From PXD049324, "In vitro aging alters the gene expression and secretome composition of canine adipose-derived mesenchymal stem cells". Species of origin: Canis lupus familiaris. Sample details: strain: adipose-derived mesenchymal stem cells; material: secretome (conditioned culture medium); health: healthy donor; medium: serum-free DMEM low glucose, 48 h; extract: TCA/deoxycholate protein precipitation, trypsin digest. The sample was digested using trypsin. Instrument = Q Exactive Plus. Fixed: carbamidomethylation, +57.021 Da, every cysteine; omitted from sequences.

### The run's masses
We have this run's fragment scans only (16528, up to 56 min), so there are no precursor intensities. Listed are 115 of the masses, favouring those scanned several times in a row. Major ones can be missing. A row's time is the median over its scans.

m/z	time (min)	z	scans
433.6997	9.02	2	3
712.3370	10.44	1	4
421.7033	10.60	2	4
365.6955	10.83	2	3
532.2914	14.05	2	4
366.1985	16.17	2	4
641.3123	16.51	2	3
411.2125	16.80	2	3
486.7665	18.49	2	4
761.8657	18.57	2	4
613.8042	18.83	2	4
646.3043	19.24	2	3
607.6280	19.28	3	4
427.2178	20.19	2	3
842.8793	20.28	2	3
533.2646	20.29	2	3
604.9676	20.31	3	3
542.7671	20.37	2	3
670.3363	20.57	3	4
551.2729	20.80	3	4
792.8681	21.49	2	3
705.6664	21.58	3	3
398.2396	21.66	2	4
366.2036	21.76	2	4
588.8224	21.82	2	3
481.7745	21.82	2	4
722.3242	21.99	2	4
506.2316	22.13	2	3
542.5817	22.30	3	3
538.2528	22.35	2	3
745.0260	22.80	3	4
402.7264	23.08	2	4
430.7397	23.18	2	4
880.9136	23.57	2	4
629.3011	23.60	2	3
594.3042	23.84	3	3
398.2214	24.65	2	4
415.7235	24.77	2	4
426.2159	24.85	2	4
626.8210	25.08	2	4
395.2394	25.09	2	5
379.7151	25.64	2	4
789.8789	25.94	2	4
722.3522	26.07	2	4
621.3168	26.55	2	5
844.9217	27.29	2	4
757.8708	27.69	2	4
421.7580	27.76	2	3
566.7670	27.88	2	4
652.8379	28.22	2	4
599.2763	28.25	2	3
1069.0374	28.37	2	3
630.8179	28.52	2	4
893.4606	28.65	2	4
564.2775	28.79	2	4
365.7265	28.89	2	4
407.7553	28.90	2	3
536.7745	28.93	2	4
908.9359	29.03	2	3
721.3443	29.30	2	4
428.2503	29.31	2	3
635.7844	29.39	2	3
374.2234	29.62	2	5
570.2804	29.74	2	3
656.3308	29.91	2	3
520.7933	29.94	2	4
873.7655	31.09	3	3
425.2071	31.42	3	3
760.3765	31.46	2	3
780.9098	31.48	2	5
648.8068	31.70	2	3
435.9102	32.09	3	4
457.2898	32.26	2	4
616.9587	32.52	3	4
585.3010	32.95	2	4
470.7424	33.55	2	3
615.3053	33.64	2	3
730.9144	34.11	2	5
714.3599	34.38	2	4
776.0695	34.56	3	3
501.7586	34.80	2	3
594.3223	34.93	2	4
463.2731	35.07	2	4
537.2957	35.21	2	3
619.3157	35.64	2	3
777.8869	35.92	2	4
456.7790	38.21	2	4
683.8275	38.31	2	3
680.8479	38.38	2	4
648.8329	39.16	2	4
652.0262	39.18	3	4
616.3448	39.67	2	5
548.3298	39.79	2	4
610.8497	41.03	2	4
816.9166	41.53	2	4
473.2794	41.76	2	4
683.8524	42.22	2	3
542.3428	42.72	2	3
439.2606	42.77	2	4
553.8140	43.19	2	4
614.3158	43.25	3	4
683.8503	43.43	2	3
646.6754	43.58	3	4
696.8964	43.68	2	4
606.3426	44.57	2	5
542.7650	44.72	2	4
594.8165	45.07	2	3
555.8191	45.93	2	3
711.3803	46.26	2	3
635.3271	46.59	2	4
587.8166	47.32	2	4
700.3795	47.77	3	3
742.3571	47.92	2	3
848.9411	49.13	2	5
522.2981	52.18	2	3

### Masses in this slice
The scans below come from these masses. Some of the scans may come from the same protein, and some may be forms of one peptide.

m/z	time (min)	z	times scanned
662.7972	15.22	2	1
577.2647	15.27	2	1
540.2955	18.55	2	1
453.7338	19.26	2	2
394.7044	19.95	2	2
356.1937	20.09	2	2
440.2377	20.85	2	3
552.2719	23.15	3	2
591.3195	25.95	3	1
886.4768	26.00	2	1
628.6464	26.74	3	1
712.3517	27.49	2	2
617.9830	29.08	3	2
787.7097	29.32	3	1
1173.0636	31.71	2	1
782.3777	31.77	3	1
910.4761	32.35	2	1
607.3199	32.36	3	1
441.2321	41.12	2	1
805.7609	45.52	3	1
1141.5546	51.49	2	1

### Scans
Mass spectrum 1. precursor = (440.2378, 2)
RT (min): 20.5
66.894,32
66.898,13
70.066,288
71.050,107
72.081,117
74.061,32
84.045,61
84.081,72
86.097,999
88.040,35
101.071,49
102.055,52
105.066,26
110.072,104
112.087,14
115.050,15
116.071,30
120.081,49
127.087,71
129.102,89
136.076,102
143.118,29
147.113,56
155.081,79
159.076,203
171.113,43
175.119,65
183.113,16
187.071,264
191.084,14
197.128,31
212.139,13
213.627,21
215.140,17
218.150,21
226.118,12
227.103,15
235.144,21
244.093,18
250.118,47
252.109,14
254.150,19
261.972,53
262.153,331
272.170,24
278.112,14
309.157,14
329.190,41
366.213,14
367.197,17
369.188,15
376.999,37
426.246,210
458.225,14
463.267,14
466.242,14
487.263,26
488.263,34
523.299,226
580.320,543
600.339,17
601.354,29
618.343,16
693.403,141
Annotated peaks: y1 = 175.119, y2 = 272.170, y3 = 329.190, y4 = 426.246, y4^2 = 213.627, y5 = 523.299, y5^2 = 262.153, y6 = 580.320, y7 = 693.403, b2 = 187.071, a2 = 159.076, internal-GP-28 = 127.087, internal-IG-28 = 143.118, internal-GP = 155.081, internal-IG = 171.113, internal-GPPG = 309.157, immonium P = 70.066, immonium E-18 = 84.045, immonium L/I = 86.097, immonium E = 102.055, immonium R-17 = 112.087
Leading candidate: GEIGPPGPR - 99%
From: Fibrillar collagen NC1 domain-containing protein (A0A8C0P7S8)

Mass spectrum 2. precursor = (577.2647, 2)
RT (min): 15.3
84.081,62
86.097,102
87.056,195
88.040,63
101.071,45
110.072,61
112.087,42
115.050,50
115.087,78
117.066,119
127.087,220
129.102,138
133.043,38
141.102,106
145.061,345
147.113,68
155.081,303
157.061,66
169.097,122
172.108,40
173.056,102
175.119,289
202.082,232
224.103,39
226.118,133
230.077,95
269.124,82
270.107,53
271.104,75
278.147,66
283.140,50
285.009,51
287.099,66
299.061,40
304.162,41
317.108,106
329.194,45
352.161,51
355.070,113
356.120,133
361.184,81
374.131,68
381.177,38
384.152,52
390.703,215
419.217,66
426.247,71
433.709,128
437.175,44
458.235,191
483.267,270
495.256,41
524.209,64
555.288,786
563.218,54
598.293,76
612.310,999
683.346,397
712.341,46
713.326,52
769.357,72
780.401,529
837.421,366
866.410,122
Annotated peaks: y1 = 175.119, y2 = 304.162, y3 = 361.184, y4 = 458.235, y5 = 555.288, y6 = 612.310, y7 = 683.346, y8 = 780.401, y8^2 = 390.703, y9 = 837.421, y9^2 = 419.217, b2 = 145.061, b3 = 202.082, b4 = 317.108, b5 = 374.131, b5-18 = 356.120, b7-18 = 524.209, a2 = 117.066, internal-GG-28 = 87.056, internal-GG = 115.050, internal-GP-28 = 127.087, internal-PA-28 = 141.102, internal-GP = 155.081, internal-PA = 169.097, internal-GD = 173.056, internal-GPA = 226.118, internal-GGD = 230.077, internal-DGP = 270.107, internal-GPAG = 283.140, internal-GGDG = 287.099, internal-PPGE = 381.177, immonium D = 88.040, immonium R-17 = 112.087
Leading candidate: SGGDGPAGPPGER - 99%
From: Fibrillar collagen NC1 domain-containing protein (A0A8C0P7S8)

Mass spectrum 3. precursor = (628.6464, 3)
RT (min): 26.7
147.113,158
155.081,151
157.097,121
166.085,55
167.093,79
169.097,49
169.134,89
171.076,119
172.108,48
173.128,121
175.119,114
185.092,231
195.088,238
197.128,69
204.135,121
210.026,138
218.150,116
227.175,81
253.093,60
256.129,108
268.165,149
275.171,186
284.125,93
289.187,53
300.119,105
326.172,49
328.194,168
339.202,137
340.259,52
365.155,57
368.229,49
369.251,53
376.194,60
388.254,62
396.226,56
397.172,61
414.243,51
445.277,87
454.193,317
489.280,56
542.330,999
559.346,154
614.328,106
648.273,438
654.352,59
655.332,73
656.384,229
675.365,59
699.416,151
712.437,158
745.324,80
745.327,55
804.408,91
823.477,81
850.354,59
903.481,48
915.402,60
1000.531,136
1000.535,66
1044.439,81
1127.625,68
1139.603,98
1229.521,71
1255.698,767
Annotated peaks: y1 = 147.113, y2 = 204.135, y3 = 275.171, y4 = 388.254, y5 = 445.277, y6 = 542.330, y8 = 712.437, y12 = 1139.603, b2 = 195.088, b4 = 365.155, b7 = 648.273, b8 = 745.327, b10 = 915.402, b11 = 1044.439, b13 = 1229.521, a2 = 167.093, internal-GLP = 268.165, internal-P[Oxidation]GP[Oxidation] = 284.125, internal-P[Oxidation]GE = 300.119, internal-PGLA = 339.202, internal-QGLP = 396.226, internal-P[Oxidation]GP[Oxidation]P[Oxidation] = 397.172, internal-P[Oxidation]GP[Oxidation]P[Oxidation]G = 454.193
Leading candidate: GHP[Oxidation]GP[Oxidation]P[Oxidation]GPP[Oxidation]GEQGLPGLAGK - 75% or other - 25%
From: Fibrillar collagen NC1 domain-containing protein (A0A8C0P7S8), if the peptide is right

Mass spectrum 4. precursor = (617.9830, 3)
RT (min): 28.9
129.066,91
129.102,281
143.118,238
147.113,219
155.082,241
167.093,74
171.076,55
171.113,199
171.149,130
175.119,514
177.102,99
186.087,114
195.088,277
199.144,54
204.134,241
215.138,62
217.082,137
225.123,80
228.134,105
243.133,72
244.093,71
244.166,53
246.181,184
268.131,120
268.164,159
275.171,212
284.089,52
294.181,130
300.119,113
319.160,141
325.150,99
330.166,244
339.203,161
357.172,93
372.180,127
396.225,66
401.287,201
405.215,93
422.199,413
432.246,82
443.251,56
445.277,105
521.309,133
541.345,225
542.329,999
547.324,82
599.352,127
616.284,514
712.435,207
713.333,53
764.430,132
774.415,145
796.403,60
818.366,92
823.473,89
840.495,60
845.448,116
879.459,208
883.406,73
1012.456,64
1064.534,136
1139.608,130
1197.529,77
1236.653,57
Annotated peaks: y1 = 147.113, y2 = 204.134, y3 = 275.171, y5 = 445.277, y6 = 542.329, y8 = 712.435, y9 = 840.495, y12 = 1139.608, y13 = 1236.653, b2 = 195.088, b7 = 616.284, b8 = 713.333, b8^2 = 357.172, b10 = 883.406, b11 = 1012.456, b13 = 1197.529, y1-18 = 129.102, y9-17 = 823.473, a2 = 167.093, internal-GPP[Oxidation] = 268.131, internal-GLP = 268.164, internal-P[Oxidation]GE = 300.119, internal-GPP[Oxidation]G = 325.150, internal-PGLA = 339.203, internal-QGLP = 396.225
Leading candidate: GHPGPP[Oxidation]GPP[Oxidation]GEQGLPGLAGK - 35% or GHP[Oxidation]GPPGPP[Oxidation]GEQGLPGLAGK - 35% or other - 30%
From: Fibrillar collagen NC1 domain-containing protein (A0A8C0P7S8), if the peptide is right

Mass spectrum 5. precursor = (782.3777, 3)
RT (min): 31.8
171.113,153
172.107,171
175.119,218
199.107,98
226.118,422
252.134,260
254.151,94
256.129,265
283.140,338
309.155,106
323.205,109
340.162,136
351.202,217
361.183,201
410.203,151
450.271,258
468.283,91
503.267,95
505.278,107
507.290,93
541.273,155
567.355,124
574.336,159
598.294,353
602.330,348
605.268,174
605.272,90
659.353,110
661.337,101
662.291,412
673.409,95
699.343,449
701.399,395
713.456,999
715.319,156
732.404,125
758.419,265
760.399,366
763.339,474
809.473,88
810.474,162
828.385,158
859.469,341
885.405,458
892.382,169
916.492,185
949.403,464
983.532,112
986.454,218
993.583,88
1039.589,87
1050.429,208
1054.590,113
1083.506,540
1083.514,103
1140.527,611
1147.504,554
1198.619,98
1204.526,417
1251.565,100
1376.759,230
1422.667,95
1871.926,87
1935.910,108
Annotated peaks: y1 = 175.119, y3 = 361.183, y5 = 605.272, y6 = 662.291, y7 = 763.339, y8 = 892.382, y9 = 949.403, y11 = 1147.504, y12 = 1204.526, y14^2 = 715.319, y20 = 1935.910, b3 = 256.129, b5 = 410.203, b9 = 760.399, b10 = 859.469, b11 = 916.492, b14 = 1198.619, y5-64 = 541.273, y6-64 = 598.294, y7-64 = 699.343, y8-64 = 828.385, y9-64 = 885.405, y10-64 = 986.454, y11-64 = 1083.506, y12-64 = 1140.527, y15-64 = 1422.667, y20-64 = 1871.926, a9 = 732.404, internal-GPP = 252.134, internal-PGV = 254.151, internal-GPQ = 283.140, internal-GPPG = 309.155, internal-GPQG = 340.162, internal-PPGV = 351.202, internal-PPGVV = 450.271, internal-PGPPGV = 505.278, internal-PPGVVG = 507.290
Leading candidate: TGPPGPPGVVGPQGPTGETGPM[Oxidation]GER - 99%
From: Fibrillar collagen NC1 domain-containing protein (A0A8C0P7S8)

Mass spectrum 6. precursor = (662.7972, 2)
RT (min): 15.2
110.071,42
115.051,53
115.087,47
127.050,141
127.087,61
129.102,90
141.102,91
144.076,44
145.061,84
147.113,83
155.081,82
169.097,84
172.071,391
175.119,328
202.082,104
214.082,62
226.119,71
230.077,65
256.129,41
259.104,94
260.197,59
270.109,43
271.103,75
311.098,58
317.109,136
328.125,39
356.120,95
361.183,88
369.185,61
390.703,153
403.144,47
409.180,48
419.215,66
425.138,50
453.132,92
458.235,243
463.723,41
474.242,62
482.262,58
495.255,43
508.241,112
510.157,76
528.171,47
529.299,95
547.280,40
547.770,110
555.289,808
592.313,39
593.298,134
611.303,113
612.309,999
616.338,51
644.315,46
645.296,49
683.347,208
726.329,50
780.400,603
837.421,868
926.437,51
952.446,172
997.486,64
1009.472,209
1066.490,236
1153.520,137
Relative to scan 2, the neutral mass is about 171.07 Da heavier. The peaks in common include scan 2's y4, y5, y6, y7, y8, y8^2, y9 and y9^2.
Annotated peaks: y1 = 175.119, y3 = 361.183, y4 = 458.235, y5 = 555.289, y6 = 612.309, y7 = 683.347, y8 = 780.400, y8^2 = 390.703, y9 = 837.421, y9^2 = 419.215, y10 = 952.446, y11 = 1009.472, y12 = 1066.490, y13 = 1153.520, b2 = 172.071, b3 = 259.104, b5-17 = 356.120, b7-17 = 528.171, a2 = 144.076, internal-GG = 115.051, internal-SG-18 = 127.050, internal-GP-28 = 127.087, internal-PA-28 = 141.102, internal-SG = 145.061, internal-GP = 155.081, internal-PA = 169.097, internal-NS = 202.082, internal-GPA = 226.119, internal-GGD = 230.077, internal-DGP = 270.109, internal-SGGD = 317.109
Leading candidate: GNSGGDGPAGPPGER - 99%
From: Fibrillar collagen NC1 domain-containing protein (A0A8C0P7S8)

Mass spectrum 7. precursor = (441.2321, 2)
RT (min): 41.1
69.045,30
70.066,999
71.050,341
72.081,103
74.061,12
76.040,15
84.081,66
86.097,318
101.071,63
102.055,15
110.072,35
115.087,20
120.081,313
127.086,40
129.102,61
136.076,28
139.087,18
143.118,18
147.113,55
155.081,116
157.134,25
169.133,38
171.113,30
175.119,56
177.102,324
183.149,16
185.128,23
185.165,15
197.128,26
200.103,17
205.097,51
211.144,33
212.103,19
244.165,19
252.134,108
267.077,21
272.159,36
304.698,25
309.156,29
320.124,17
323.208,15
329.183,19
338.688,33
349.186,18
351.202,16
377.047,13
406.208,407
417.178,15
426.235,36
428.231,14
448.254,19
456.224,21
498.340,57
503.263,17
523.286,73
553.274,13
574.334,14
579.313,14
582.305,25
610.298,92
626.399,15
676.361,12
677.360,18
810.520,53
Annotated peaks: y1 = 76.040, y3 = 272.159, y4 = 329.183, y5 = 426.235, y6 = 523.286, y8 = 677.360, b2 = 205.097, b5 = 456.224, b6 = 553.274, b7 = 610.298, a2 = 177.102, a5 = 428.231, a7 = 582.305, internal-PG-28 = 127.086, internal-PG = 155.081, internal-PV-28 = 169.133, internal-PV = 197.128, internal-PGP = 252.134, internal-GPPG = 309.156, internal-PGPP = 349.186, internal-PGPV = 351.202, internal-PGPPG = 406.208, internal-PPGPV = 448.254, internal-PGPPGP = 503.263, immonium P = 70.066, immonium V = 72.081, immonium F = 120.081
Leading candidate: GFPGPPGPVG - 45% or other - 55%
From: Fibrillar collagen NC1 domain-containing protein (A0A8C0P7S8), if the peptide is right

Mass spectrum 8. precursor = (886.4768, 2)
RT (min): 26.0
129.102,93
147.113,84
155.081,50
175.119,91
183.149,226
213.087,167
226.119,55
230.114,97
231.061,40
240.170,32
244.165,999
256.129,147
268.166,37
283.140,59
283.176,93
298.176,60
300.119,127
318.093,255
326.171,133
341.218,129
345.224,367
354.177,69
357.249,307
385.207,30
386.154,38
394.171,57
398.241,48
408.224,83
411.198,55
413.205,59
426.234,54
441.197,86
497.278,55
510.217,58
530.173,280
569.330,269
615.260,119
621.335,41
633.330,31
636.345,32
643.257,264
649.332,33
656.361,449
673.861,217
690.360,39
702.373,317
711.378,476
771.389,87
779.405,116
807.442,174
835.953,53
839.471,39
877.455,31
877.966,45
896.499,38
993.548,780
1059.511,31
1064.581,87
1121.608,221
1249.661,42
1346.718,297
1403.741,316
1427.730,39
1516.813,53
Annotated peaks: y1 = 175.119, y3 = 345.224, y7 = 711.378, y8 = 839.471, y9 = 896.499, y10 = 993.548, y10^2 = 497.278, y11 = 1064.581, y12 = 1121.608, y13 = 1249.661, y14 = 1346.718, y14^2 = 673.861, y15 = 1403.741, y15^2 = 702.373, y16 = 1516.813, y17^2 = 807.442, y18^2 = 835.953, b3 = 256.129, b5 = 426.234, b9 = 779.405, b16 = 1427.730, b5-18 = 408.224, b7-18 = 633.330, b8-18 = 690.360, a5 = 398.241, parent-17^2 = 877.966, internal-GP = 155.081, internal-PD = 213.087, internal-PQ = 226.119, internal-GPI = 268.166, internal-GPQ = 283.140, internal-PGK = 283.176, internal-PQGA = 354.177
Leading candidate: TGPIGPQGAPGKPGPDGLR - 99%
From: Fibrillar collagen NC1 domain-containing protein (A0A8C0P7S8)

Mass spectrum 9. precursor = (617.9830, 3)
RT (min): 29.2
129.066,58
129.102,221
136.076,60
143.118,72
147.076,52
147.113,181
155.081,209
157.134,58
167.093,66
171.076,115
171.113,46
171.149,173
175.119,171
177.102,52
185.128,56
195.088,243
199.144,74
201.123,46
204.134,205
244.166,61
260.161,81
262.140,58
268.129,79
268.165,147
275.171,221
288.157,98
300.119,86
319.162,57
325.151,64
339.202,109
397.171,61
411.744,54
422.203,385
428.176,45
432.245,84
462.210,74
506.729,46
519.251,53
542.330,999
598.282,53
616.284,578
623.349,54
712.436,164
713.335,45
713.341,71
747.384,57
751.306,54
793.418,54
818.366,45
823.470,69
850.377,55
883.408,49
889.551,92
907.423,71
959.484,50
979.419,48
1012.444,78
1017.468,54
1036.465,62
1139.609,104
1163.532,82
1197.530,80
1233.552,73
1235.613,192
Annotated peaks: y1 = 147.113, y2 = 204.134, y3 = 275.171, y6 = 542.330, y8 = 712.436, y12 = 1139.609, b2 = 195.088, b5 = 462.210, b7 = 616.284, b8 = 713.335, b10 = 883.408, b11 = 1012.444, b11^2 = 506.729, b13 = 1197.530, y1-18 = 129.102, y9-17 = 823.470, a2 = 167.093, internal-AG = 129.066, internal-GL-28 = 143.118, internal-GP = 155.081, internal-LA-28 = 157.134, internal-P[Oxidation]G = 171.076, internal-GL = 171.113, internal-LA = 185.128, internal-P[Oxidation]GP = 268.129, internal-GLP = 268.165, internal-P[Oxidation]GE = 300.119, internal-GPP[Oxidation]G = 325.151, internal-PGLA = 339.202, internal-PP[Oxidation]GE = 397.171, internal-P[Oxidation]GPPG = 422.203, internal-P[Oxidation]GEQ = 428.176, internal-P[Oxidation]GEQGL = 598.282
Leading candidate: GHP[Oxidation]GPPGPP[Oxidation]GEQGLPGLAGK - 60% or GHPGPP[Oxidation]GPP[Oxidation]GEQGLPGLAGK - 10% or other - 30%
From: Fibrillar collagen NC1 domain-containing protein (A0A8C0P7S8), if the peptide is right

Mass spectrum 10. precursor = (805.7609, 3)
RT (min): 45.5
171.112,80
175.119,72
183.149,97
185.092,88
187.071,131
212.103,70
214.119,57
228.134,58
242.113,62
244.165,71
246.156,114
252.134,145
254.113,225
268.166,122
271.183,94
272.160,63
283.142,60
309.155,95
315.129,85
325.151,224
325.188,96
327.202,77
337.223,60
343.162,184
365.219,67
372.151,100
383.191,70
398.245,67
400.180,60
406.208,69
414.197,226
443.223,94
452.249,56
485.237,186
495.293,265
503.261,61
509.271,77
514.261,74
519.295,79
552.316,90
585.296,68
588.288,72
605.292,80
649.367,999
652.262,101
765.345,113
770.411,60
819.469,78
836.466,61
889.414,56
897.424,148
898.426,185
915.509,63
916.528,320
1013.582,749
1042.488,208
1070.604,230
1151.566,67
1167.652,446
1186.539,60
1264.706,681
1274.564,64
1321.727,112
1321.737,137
Annotated peaks: y2 = 244.165, y4 = 398.245, y5 = 495.293, y6 = 552.316, y7 = 649.367, y7^2 = 325.188, y9 = 819.469, y10 = 916.528, y11 = 1013.582, y12 = 1070.604, y13 = 1167.652, y14 = 1264.706, y15 = 1321.727, y21^2 = 915.509, b2 = 187.071, b3 = 315.129, b4 = 372.151, b5 = 485.237, b13 = 1151.566, internal-GI = 171.112, internal-PS = 185.092, internal-GPS = 242.113, internal-GPP = 252.134, internal-GPI = 268.166, internal-GIT = 272.160, internal-GPPG = 309.155, internal-TGPS = 343.162, internal-PIGP = 365.219, internal-PGPPG = 406.208, internal-PSGPI = 452.249, internal-PPGPPG = 503.261, internal-PSGPIG = 509.271, internal-PIGPPG = 519.295
Leading candidate: GEQGITGPSGPIGPPGPPGLPGPPGPK - 99%
From: Fibrillar collagen NC1 domain-containing protein (A0A8C0P7S8)

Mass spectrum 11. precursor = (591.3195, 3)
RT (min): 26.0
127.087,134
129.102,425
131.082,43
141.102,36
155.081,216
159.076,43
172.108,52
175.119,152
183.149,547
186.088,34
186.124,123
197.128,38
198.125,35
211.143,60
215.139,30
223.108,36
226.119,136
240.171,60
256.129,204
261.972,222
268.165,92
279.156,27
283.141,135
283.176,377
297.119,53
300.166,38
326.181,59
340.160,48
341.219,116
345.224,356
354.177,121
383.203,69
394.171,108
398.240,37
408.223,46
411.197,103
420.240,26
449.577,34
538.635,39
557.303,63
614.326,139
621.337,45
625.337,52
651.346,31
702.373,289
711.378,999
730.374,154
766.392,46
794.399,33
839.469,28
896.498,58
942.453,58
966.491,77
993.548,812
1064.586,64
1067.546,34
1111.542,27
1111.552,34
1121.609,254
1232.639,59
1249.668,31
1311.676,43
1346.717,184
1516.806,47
The same neutral mass as scan 8, at another charge and at about the same time. Shared peaks include scan 8's y8, y9, y10, y11, y12, y13, y14 and y15^2.
Annotated peaks: y1 = 175.119, y3 = 345.224, y5 = 557.303, y5^2 = 279.156, y6 = 614.326, y7 = 711.378, y8 = 839.469, y8^2 = 420.240, y9 = 896.498, y10 = 993.548, y11 = 1064.586, y12 = 1121.609, y13 = 1249.668, y13^2 = 625.337, y14 = 1346.717, y15^2 = 702.373, b2 = 159.076, b3 = 256.129, b7 = 651.346, y13-17 = 1232.639, b5-18 = 408.223, a2 = 131.082, internal-GP-28 = 127.087, internal-GP = 155.081, internal-PI-28 = 183.149, internal-QG = 186.088, internal-GK = 186.124, internal-PQ-28 = 198.125, internal-PI = 211.143, internal-PQ = 226.119, internal-GPI = 268.165, internal-GPQ = 283.141, internal-PGK = 283.176, internal-GPQG = 340.160, internal-PQGA = 354.177
Leading candidate: TGPIGPQGAPGKPGPDGLR - 99%
From: Fibrillar collagen NC1 domain-containing protein (A0A8C0P7S8)

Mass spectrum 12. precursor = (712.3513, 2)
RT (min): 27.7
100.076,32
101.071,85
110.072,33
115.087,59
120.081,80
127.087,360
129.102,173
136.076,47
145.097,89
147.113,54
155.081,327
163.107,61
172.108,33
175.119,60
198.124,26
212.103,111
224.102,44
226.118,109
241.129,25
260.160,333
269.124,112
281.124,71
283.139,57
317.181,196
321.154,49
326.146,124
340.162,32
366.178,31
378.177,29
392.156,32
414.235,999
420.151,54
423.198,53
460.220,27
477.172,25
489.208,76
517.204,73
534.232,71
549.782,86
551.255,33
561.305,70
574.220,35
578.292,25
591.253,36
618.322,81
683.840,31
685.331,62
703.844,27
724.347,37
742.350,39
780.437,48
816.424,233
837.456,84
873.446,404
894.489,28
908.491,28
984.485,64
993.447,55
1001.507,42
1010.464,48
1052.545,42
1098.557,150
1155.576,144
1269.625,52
Annotated peaks: y1 = 147.113, y2 = 260.160, y3 = 317.181, y4 = 414.235, y5 = 561.305, y6 = 618.322, y8 = 816.424, y9 = 873.446, y10 = 1001.507, y11 = 1098.557, y11^2 = 549.782, y12 = 1155.576, y12^2 = 578.292, y13 = 1269.625, y14^2 = 683.840, b2 = 155.081, b3 = 269.124, b4 = 326.146, b5 = 423.198, b6 = 551.255, b11 = 1010.464, y1-18 = 129.102, y10-17 = 984.485, b6-17 = 534.232, b7-17 = 591.253, b11-17 = 993.447, a2 = 127.087, a3 = 241.129, parent-17^2 = 703.844, internal-PQ-28 = 198.124, internal-PN = 212.103, internal-PQ = 226.118, internal-GPQ = 283.139, internal-GPQG = 340.162, internal-PNGP = 366.178, immonium Q = 101.071, immonium F = 120.081
Leading candidate: GPNGPQGPTGFPGP[Oxidation]K - 75% or other - 25%
From: Fibrillar collagen NC1 domain-containing protein (A0A8C0P7S8), if the peptide is right

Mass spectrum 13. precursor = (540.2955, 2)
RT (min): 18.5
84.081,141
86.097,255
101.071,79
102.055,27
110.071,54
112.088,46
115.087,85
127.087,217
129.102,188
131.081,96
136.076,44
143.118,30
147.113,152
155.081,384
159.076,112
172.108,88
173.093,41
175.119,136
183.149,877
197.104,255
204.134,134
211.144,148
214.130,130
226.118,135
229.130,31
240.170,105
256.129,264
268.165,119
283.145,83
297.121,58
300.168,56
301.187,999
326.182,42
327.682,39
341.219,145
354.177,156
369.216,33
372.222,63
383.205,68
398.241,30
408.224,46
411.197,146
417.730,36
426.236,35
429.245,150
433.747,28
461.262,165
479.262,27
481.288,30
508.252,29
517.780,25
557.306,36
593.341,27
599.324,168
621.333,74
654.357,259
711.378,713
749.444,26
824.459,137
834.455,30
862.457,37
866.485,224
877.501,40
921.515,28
Against scan 11, the neutral mass is about 692.36 Da lighter. Shared peaks include scan 11's b2 and b3. Moved by the same mass: scan 11's y8 to 147.113 (y1 here), y9 to 204.134 (y2 here), y10 to 301.187 (y3 here), y11 to 372.222 (y4 here), y12 to 429.245 (y5 here).
Annotated peaks: y1 = 147.113, y2 = 204.134, y3 = 301.187, y4 = 372.222, y5 = 429.245, y6 = 557.306, y7 = 654.357, y7^2 = 327.682, y8 = 711.378, y9 = 824.459, y10 = 921.515, y10^2 = 461.262, b2 = 159.076, b3 = 256.129, b4 = 369.216, b5 = 426.236, y1-18 = 129.102, b5-18 = 408.224, a2 = 131.081, a4 = 341.219, a5 = 398.241, internal-GP-28 = 127.087, internal-GP = 155.081, internal-PI-28 = 183.149, internal-PI = 211.144, internal-PQ = 226.118, internal-GPI = 268.165, internal-PQGA = 354.177, internal-PQGAPG = 508.252, immonium K-17 = 84.081, immonium L/I = 86.097, immonium Q = 101.071
Leading candidate: TGPIGPQGAPGK - 99%
From: Fibrillar collagen NC1 domain-containing protein (A0A8C0P7S8)

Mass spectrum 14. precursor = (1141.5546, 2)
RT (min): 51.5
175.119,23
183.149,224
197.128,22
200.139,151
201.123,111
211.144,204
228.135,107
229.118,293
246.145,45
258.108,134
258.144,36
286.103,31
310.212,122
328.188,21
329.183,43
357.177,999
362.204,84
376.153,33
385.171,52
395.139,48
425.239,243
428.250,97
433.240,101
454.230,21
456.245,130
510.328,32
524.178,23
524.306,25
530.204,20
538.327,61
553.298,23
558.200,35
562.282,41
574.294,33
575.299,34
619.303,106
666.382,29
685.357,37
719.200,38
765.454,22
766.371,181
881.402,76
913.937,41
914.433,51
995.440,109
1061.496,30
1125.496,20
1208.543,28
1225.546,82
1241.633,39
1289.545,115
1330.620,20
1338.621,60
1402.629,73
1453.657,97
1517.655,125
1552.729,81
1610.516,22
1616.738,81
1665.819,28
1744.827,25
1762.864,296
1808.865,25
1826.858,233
Annotated peaks: y3 = 362.204, y4 = 433.240, y5 = 562.282, y6 = 619.303, y7 = 766.371, y8 = 881.402, y9 = 995.440, y11 = 1289.545, y12 = 1402.629, y13 = 1517.655, y14 = 1616.738, y16 = 1826.858, y16^2 = 913.937, b2 = 229.118, b3 = 357.177, b4 = 456.245, b5 = 553.298, b6 = 666.382, b7 = 765.454, y2-17 = 258.144, y11-64 = 1225.546, y13-64 = 1453.657, y14-64 = 1552.729, y15-64 = 1665.819, y16-64 = 1762.864, y16-18 = 1808.865, a2 = 201.123, a3 = 329.183, a4 = 428.250, internal-PI-28 = 183.149, internal-VP = 197.128, internal-QV-28 = 200.139, internal-PI = 211.144, internal-QV = 228.135, internal-EQ = 258.108, internal-VPI = 310.212, internal-IVD = 328.188, internal-DIM[Oxidation] = 376.153, internal-PIVD = 425.239, internal-EQVP = 454.230, internal-M[Oxidation]FND = 524.178, internal-PIVDI = 538.327, internal-PIVDIM[Oxidation] = 685.357, y16^2+i = 914.433
Leading candidate: VEQVPIVDIM[Oxidation]FNDFGEASQK - 99%
From: Fibrillar collagen NC1 domain-containing protein (A0A8C0P7S8)

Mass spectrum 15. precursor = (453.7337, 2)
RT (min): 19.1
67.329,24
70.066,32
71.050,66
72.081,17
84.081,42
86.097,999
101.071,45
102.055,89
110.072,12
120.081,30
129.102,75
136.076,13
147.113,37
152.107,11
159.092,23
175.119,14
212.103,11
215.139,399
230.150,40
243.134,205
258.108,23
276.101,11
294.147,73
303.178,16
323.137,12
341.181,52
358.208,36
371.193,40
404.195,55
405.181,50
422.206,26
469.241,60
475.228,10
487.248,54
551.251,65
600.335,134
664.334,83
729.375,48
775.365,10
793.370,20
Annotated peaks: y1 = 147.113, y2 = 294.147, y3 = 422.206, y4 = 551.251, y5 = 664.334, y6 = 793.370, b2 = 243.134, y1-18 = 129.102, y2-64 = 230.150, y3-64 = 358.208, y3-18 = 404.195, y3-17 = 405.181, y4-64 = 487.248, y5-64 = 600.335, y6-64 = 729.375, y6-18 = 775.365, a2 = 215.139, internal-EQ = 258.108, internal-QM[Oxidation] = 276.101, internal-IEQ = 371.193, immonium K-17 = 84.081, immonium L/I = 86.097, immonium Q = 101.071, immonium E = 102.055
Leading candidate: LEIEQM[Oxidation]K - 99%
From: Fibrillar collagen NC1 domain-containing protein (A0A8C0P7S8)

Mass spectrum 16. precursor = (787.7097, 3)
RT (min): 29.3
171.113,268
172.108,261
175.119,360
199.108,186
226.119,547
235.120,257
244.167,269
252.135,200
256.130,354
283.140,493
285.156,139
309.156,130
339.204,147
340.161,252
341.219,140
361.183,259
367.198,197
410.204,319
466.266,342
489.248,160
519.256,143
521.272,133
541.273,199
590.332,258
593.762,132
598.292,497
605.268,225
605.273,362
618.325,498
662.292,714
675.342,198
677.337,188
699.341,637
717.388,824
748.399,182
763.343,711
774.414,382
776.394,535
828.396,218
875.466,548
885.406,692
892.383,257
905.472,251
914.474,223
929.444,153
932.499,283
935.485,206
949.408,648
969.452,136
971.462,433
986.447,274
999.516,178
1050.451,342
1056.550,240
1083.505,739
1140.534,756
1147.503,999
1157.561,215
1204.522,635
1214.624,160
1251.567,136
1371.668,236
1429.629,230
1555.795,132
Against scan 5, this peptide measures about 16.00 Da heavier. The peaks in common include scan 5's y3, y5, y6, y7, y8, y9, y11 and y12. Moved by the same mass: that scan's b9 to 776.394, b10 to 875.466, b14 to 1214.624.
Annotated peaks: y1 = 175.119, y3 = 361.183, y5 = 605.273, y6 = 662.292, y7 = 763.343, y8 = 892.383, y9 = 949.408, y10 = 1050.451, y11 = 1147.503, y12 = 1204.522, y14 = 1429.629, b3 = 256.130, b5 = 410.204, b9 = 776.394, b10 = 875.466, b14 = 1214.624, y5-64 = 541.273, y6-64 = 598.292, y7-64 = 699.341, y9-64 = 885.406, y11-64 = 1083.505, y12-64 = 1140.534, y12-18^2 = 593.762, b6-18 = 489.248, b11-18 = 914.474, a9 = 748.399, internal-GPP = 252.135, internal-GPQ = 283.140, internal-GPPG = 309.156, internal-GPQG = 340.161, internal-PP[Oxidation]GV = 367.198, internal-PP[Oxidation]GVV = 466.266, internal-PPGPP[Oxidation]G = 519.256, internal-PGPP[Oxidation]GV = 521.272
Leading candidate: TGPPGPP[Oxidation]GVVGPQGPTGETGPM[Oxidation]GER - 55% or TGPPGPP[Oxidation]GVVGPQGPTGETGP[Oxidation]MGER - 10% or other - 35%
From: Fibrillar collagen NC1 domain-containing protein (A0A8C0P7S8), if the peptide is right

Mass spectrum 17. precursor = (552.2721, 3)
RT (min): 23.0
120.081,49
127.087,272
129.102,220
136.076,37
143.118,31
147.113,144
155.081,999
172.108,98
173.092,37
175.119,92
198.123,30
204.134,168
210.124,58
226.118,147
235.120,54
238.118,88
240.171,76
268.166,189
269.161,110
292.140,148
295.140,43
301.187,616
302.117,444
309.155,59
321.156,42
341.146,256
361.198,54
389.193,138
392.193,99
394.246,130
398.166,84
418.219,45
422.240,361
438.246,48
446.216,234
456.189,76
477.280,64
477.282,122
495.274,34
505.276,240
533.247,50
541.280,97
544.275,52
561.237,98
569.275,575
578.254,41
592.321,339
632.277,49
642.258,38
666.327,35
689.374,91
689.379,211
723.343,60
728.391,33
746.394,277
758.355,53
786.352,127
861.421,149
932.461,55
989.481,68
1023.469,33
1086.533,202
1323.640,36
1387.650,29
Annotated peaks: y1 = 147.113, y2 = 204.134, y3 = 301.187, y4 = 438.246, y6 = 592.321, y7 = 689.374, y8 = 746.394, y9 = 861.421, y10 = 932.461, y11 = 989.481, y12 = 1086.533, y15 = 1387.650, b2 = 155.081, b3 = 268.166, b5 = 422.240, b6 = 569.275, b7 = 666.327, b8 = 723.343, y1-18 = 129.102, y15-64 = 1323.640, b6-64 = 505.276, a2 = 127.087, a3 = 240.171, a5 = 394.246, a6 = 541.280, internal-PGA = 226.118, internal-HP = 235.120, internal-PGH = 292.140, internal-PGM[Oxidation] = 302.117, internal-GPPG = 309.155, internal-PGAD = 341.146, internal-PPGH = 389.193, internal-PGADG = 398.166, internal-PGHPG = 446.216, internal-PGM[Oxidation]PG = 456.189
Leading candidate: PGLPGM[Oxidation]PGADGPPGHPGK - 55% or PGLP[Oxidation]GMPGADGPPGHPGK - 45%
From: Fibrillar collagen NC1 domain-containing protein (A0A8C0P7S8)

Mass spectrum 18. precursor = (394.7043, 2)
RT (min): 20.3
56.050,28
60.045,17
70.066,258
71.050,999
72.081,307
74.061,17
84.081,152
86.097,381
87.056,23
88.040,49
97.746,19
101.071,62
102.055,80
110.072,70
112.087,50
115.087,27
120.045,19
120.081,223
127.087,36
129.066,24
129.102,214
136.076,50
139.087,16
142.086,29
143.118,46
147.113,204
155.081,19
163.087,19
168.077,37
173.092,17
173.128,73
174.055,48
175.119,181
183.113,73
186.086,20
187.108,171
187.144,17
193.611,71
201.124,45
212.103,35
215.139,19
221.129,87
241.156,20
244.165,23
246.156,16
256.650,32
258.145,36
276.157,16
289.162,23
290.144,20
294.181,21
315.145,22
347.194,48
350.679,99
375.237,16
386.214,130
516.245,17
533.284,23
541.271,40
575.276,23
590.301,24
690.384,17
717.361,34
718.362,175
Annotated peaks: y1 = 175.119, y2 = 290.144, y4 = 533.284, y5 = 590.301, y4-17 = 516.245, a1 = 74.061, immonium S = 60.045, immonium P = 70.066, immonium D = 88.040, immonium R-17 = 112.087
Leading candidate: TPGSRDR - 50% or ANMVPEK - 5% or other - 45%
From: Bridging integrator 2 (A0A8C0T9E9), if the peptide is right

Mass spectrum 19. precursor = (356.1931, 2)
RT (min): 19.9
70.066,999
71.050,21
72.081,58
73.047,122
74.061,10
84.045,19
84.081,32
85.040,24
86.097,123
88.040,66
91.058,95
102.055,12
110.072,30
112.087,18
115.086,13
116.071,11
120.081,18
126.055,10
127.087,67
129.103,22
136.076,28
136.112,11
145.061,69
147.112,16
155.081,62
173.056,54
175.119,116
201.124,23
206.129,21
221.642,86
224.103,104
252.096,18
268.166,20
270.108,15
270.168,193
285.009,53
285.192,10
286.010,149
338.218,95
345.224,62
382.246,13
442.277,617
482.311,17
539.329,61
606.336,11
Annotated peaks: y1 = 175.119, y3 = 345.224, y4 = 442.277, y4^2 = 221.642, y5 = 539.329, y5^2 = 270.168, b2 = 173.056, b3 = 270.108, b3-18 = 252.096, a1 = 88.040, a2 = 145.061, internal-GP-28 = 127.087, internal-GP = 155.081, internal-PGL = 268.166, immonium P = 70.066, immonium L/I = 86.097, immonium R-17 = 112.087
Leading candidate: DGPPGLR - 85% or other - 15%
From: Fibrillar collagen NC1 domain-containing protein (A0A8C0P7S8)

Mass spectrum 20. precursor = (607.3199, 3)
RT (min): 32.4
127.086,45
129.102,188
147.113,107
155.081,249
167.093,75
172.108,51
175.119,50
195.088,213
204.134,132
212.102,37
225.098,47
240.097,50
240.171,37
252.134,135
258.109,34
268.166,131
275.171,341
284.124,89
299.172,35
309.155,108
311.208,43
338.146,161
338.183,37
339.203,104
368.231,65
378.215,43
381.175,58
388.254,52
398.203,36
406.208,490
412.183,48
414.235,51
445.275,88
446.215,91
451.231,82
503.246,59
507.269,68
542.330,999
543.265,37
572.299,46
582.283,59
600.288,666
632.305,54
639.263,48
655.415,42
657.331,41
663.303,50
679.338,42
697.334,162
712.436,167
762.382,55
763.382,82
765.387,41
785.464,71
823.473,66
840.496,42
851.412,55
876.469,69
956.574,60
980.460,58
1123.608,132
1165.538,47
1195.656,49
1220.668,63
Annotated peaks: y1 = 147.113, y2 = 204.134, y3 = 275.171, y4 = 388.254, y5 = 445.275, y6 = 542.330, y7 = 655.415, y8 = 712.436, y9 = 840.496, y12 = 1123.608, y13 = 1220.668, b2 = 195.088, b5 = 446.215, b6 = 543.265, b7 = 600.288, b8 = 697.334, b10 = 851.412, b11 = 980.460, b13 = 1165.538, y1-18 = 129.102, y9-17 = 823.473, b7-18 = 582.283, b8-18 = 679.338, a2 = 167.093, internal-PG-28 = 127.086, internal-PG = 155.081, internal-EQ-18 = 240.097, internal-PGP = 252.134, internal-EQ = 258.109, internal-GLP = 268.166, internal-PGE = 284.124, internal-QGL = 299.172, internal-GPPG = 309.155, internal-PGLA = 339.203, internal-PPGE = 381.175, internal-PGPPG = 406.208, internal-PGEQ = 412.183
Leading candidate: GHPGPPGPPGEQGLPGLAGK - 99%
From: Fibrillar collagen NC1 domain-containing protein (A0A8C0P7S8)

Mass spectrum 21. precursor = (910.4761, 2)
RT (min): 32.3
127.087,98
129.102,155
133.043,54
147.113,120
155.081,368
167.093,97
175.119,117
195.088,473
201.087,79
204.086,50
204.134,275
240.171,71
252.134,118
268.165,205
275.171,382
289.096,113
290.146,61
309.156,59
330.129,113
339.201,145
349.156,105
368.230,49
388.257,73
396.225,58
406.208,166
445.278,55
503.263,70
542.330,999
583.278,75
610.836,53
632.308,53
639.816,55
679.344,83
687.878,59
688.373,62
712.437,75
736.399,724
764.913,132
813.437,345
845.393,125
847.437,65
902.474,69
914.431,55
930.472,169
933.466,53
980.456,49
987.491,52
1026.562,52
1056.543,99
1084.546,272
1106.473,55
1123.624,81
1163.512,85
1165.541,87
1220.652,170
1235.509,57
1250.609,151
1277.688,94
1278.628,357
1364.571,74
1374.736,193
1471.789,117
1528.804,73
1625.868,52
The same neutral mass as scan 20, in a different charge state and at about the same time. Recurring here: that scan's y2, y3, y4, y5, y6, y8, y12 and y13.
Annotated peaks: y1 = 147.113, y2 = 204.134, y3 = 275.171, y4 = 388.257, y5 = 445.278, y6 = 542.330, y8 = 712.437, y11 = 1026.562, y12 = 1123.624, y13 = 1220.652, y13^2 = 610.836, y14 = 1277.688, y15 = 1374.736, y15^2 = 687.878, y16 = 1471.789, y16^2 = 736.399, y17 = 1528.804, y17^2 = 764.913, y18 = 1625.868, y18^2 = 813.437, b2 = 195.088, b11 = 980.456, b13 = 1165.541, b13^2 = 583.278, b14 = 1278.628, b14^2 = 639.816, y1-18 = 129.102, a2 = 167.093, internal-PG-28 = 127.087, internal-PG = 155.081, internal-PGP = 252.134, internal-GLP = 268.165, internal-GPPG = 309.156, internal-PGLA = 339.201, internal-QGLP = 396.225, internal-PGPPG = 406.208, internal-PGPPGP = 503.263, y15^2+i = 688.373
Leading candidate: GHPGPPGPPGEQGLPGLAGK - 99%
From: Fibrillar collagen NC1 domain-containing protein (A0A8C0P7S8)

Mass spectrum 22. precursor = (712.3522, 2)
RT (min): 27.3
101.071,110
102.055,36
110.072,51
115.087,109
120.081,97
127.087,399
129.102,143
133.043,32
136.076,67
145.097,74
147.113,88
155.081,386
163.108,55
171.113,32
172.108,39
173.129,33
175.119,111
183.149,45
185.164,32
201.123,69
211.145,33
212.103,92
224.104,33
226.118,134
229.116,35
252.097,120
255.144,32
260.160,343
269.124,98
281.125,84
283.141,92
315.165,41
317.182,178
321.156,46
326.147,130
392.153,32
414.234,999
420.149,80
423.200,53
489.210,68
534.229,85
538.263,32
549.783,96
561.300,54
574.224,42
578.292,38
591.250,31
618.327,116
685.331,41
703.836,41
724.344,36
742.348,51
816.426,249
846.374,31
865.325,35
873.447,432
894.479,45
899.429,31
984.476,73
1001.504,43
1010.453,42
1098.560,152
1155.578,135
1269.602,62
Annotated peaks: y1 = 147.113, y2 = 260.160, y3 = 317.182, y4 = 414.234, y5 = 561.300, y6 = 618.327, y8 = 816.426, y9 = 873.447, y10 = 1001.504, y11 = 1098.560, y11^2 = 549.783, y12 = 1155.578, y12^2 = 578.292, b2 = 155.081, b3 = 269.124, b4 = 326.147, b5 = 423.200, y1-18 = 129.102, y10-17 = 984.476, b3-17 = 252.097, b6-17 = 534.229, b7-17 = 591.250, b10-17 = 846.374, a2 = 127.087, parent-17^2 = 703.836, internal-PN = 212.103, internal-PQ = 226.118, internal-GPQ = 283.141, internal-PQGPTG = 538.263, immonium Q = 101.071, immonium F = 120.081
Leading candidate: GPNGPQGPTGFPGP[Oxidation]K - 75% or other - 25%
From: Fibrillar collagen NC1 domain-containing protein (A0A8C0P7S8), if the peptide is right

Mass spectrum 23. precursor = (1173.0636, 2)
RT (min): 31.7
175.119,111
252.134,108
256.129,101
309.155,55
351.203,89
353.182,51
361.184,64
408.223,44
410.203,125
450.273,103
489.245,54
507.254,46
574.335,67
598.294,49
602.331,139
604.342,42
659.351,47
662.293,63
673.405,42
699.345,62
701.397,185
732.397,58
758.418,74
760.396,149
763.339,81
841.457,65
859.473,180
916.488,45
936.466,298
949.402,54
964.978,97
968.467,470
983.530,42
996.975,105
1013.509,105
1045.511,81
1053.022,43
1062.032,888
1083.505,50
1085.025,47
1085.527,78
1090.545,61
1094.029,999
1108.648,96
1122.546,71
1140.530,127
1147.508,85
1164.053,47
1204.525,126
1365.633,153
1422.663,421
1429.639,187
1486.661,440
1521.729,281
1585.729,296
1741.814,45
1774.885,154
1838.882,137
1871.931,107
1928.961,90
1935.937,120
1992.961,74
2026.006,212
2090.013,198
Same neutral mass as scan 5, at another charge and at about the same time. Shared peaks include scan 5's y1, y3, y6, y7, y9, y11, y12 and y20.
Annotated peaks: y1 = 175.119, y3 = 361.184, y6 = 662.293, y7 = 763.339, y9 = 949.402, y11 = 1147.508, y12 = 1204.525, y14 = 1429.639, y15 = 1486.661, y16 = 1585.729, y18 = 1741.814, y19 = 1838.882, y20 = 1935.937, y20^2 = 968.467, y21 = 1992.961, y21^2 = 996.975, y22 = 2090.013, y22^2 = 1045.511, y23^2 = 1094.029, y24^2 = 1122.546, b3 = 256.129, b4 = 353.182, b5 = 410.203, b6 = 507.254, b9 = 760.396, b10 = 859.473, b11 = 916.488, y6-64 = 598.294, y7-64 = 699.345, y11-64 = 1083.505, y12-64 = 1140.530, y14-64 = 1365.633, y15-64 = 1422.663, y16-64 = 1521.729, y19-64 = 1774.885, y20-64 = 1871.931, y20-64^2 = 936.466, y21-64^2 = 964.978, y22-64 = 2026.006, y22-64^2 = 1013.509, y23-64^2 = 1062.032, y23-18^2 = 1085.025, y23-17^2 = 1085.527, y24-64^2 = 1090.545, b6-18 = 489.245, b10-18 = 841.457, parent-18^2 = 1164.053, internal-GPP = 252.134, internal-GPPG = 309.155, internal-PPGV = 351.203, internal-PPGVV = 450.273
Leading candidate: TGPPGPPGVVGPQGPTGETGPM[Oxidation]GER - 99%
From: Fibrillar collagen NC1 domain-containing protein (A0A8C0P7S8)

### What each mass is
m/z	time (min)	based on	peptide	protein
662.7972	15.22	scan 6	GNSGGDGPAGPPGER	Fibrillar collagen NC1 domain-containing protein (A0A8C0P7S8)
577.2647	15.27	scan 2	SGGDGPAGPPGER	Fibrillar collagen NC1 domain-containing protein (A0A8C0P7S8)
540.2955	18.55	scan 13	TGPIGPQGAPGK	Fibrillar collagen NC1 domain-containing protein (A0A8C0P7S8)
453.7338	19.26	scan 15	LEIEQM[Oxidation]K	Fibrillar collagen NC1 domain-containing protein (A0A8C0P7S8)
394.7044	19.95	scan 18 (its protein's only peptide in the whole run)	TPGSRDR (only a guess)	Bridging integrator 2 (A0A8C0T9E9), if the peptide is right (rests on one peptide)
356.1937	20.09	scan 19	DGPPGLR	Fibrillar collagen NC1 domain-containing protein (A0A8C0P7S8)
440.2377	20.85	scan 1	GEIGPPGPR	Fibrillar collagen NC1 domain-containing protein (A0A8C0P7S8)
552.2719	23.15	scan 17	PGLPGM[Oxidation]PGADGPPGHPGK (site uncertain)	Fibrillar collagen NC1 domain-containing protein (A0A8C0P7S8)
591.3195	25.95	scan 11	TGPIGPQGAPGKPGPDGLR	Fibrillar collagen NC1 domain-containing protein (A0A8C0P7S8)
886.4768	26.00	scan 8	TGPIGPQGAPGKPGPDGLR	Fibrillar collagen NC1 domain-containing protein (A0A8C0P7S8)
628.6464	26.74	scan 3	GHP[Oxidation]GP[Oxidation]P[Oxidation]GPP[Oxidation]GEQGLPGLAGK (uncertain)	Fibrillar collagen NC1 domain-containing protein (A0A8C0P7S8), if the peptide is right
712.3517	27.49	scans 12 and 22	GPNGPQGPTGFPGP[Oxidation]K (uncertain)	Fibrillar collagen NC1 domain-containing protein (A0A8C0P7S8), if the peptide is right
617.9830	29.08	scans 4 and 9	GHP[Oxidation]GPPGPP[Oxidation]GEQGLPGLAGK (uncertain)	Fibrillar collagen NC1 domain-containing protein (A0A8C0P7S8), if the peptide is right
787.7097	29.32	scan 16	TGPPGPP[Oxidation]GVVGPQGPTGETGPM[Oxidation]GER (uncertain)	Fibrillar collagen NC1 domain-containing protein (A0A8C0P7S8), if the peptide is right
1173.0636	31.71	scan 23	TGPPGPPGVVGPQGPTGETGPM[Oxidation]GER	Fibrillar collagen NC1 domain-containing protein (A0A8C0P7S8)
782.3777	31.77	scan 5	TGPPGPPGVVGPQGPTGETGPM[Oxidation]GER	Fibrillar collagen NC1 domain-containing protein (A0A8C0P7S8)
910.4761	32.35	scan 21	GHPGPPGPPGEQGLPGLAGK	Fibrillar collagen NC1 domain-containing protein (A0A8C0P7S8)
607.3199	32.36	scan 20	GHPGPPGPPGEQGLPGLAGK	Fibrillar collagen NC1 domain-containing protein (A0A8C0P7S8)
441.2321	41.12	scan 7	GFPGPPGPVG (only a guess)	Fibrillar collagen NC1 domain-containing protein (A0A8C0P7S8), if the peptide is right
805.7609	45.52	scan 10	GEQGITGPSGPIGPPGPPGLPGPPGPK	Fibrillar collagen NC1 domain-containing protein (A0A8C0P7S8)
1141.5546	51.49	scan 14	VEQVPIVDIM[Oxidation]FNDFGEASQK	Fibrillar collagen NC1 domain-containing protein (A0A8C0P7S8)

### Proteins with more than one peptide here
- Scans 1, 2, 5, 6, 8, 10, 11, 13, 14, 15, 17, 19, 20, 21 and 23: 12 peptides of Fibrillar collagen NC1 domain-containing protein (A0A8C0P7S8). These scans cover residues 752-769, 831-839, 936-950, 992-1036, 1052-1058, 1424-1442, 1518-1544, 1622-1628 and 1809-1828 of its 1840 residues. Scans 3, 4, 7, 9, 12, 16 and 22 may belong here too.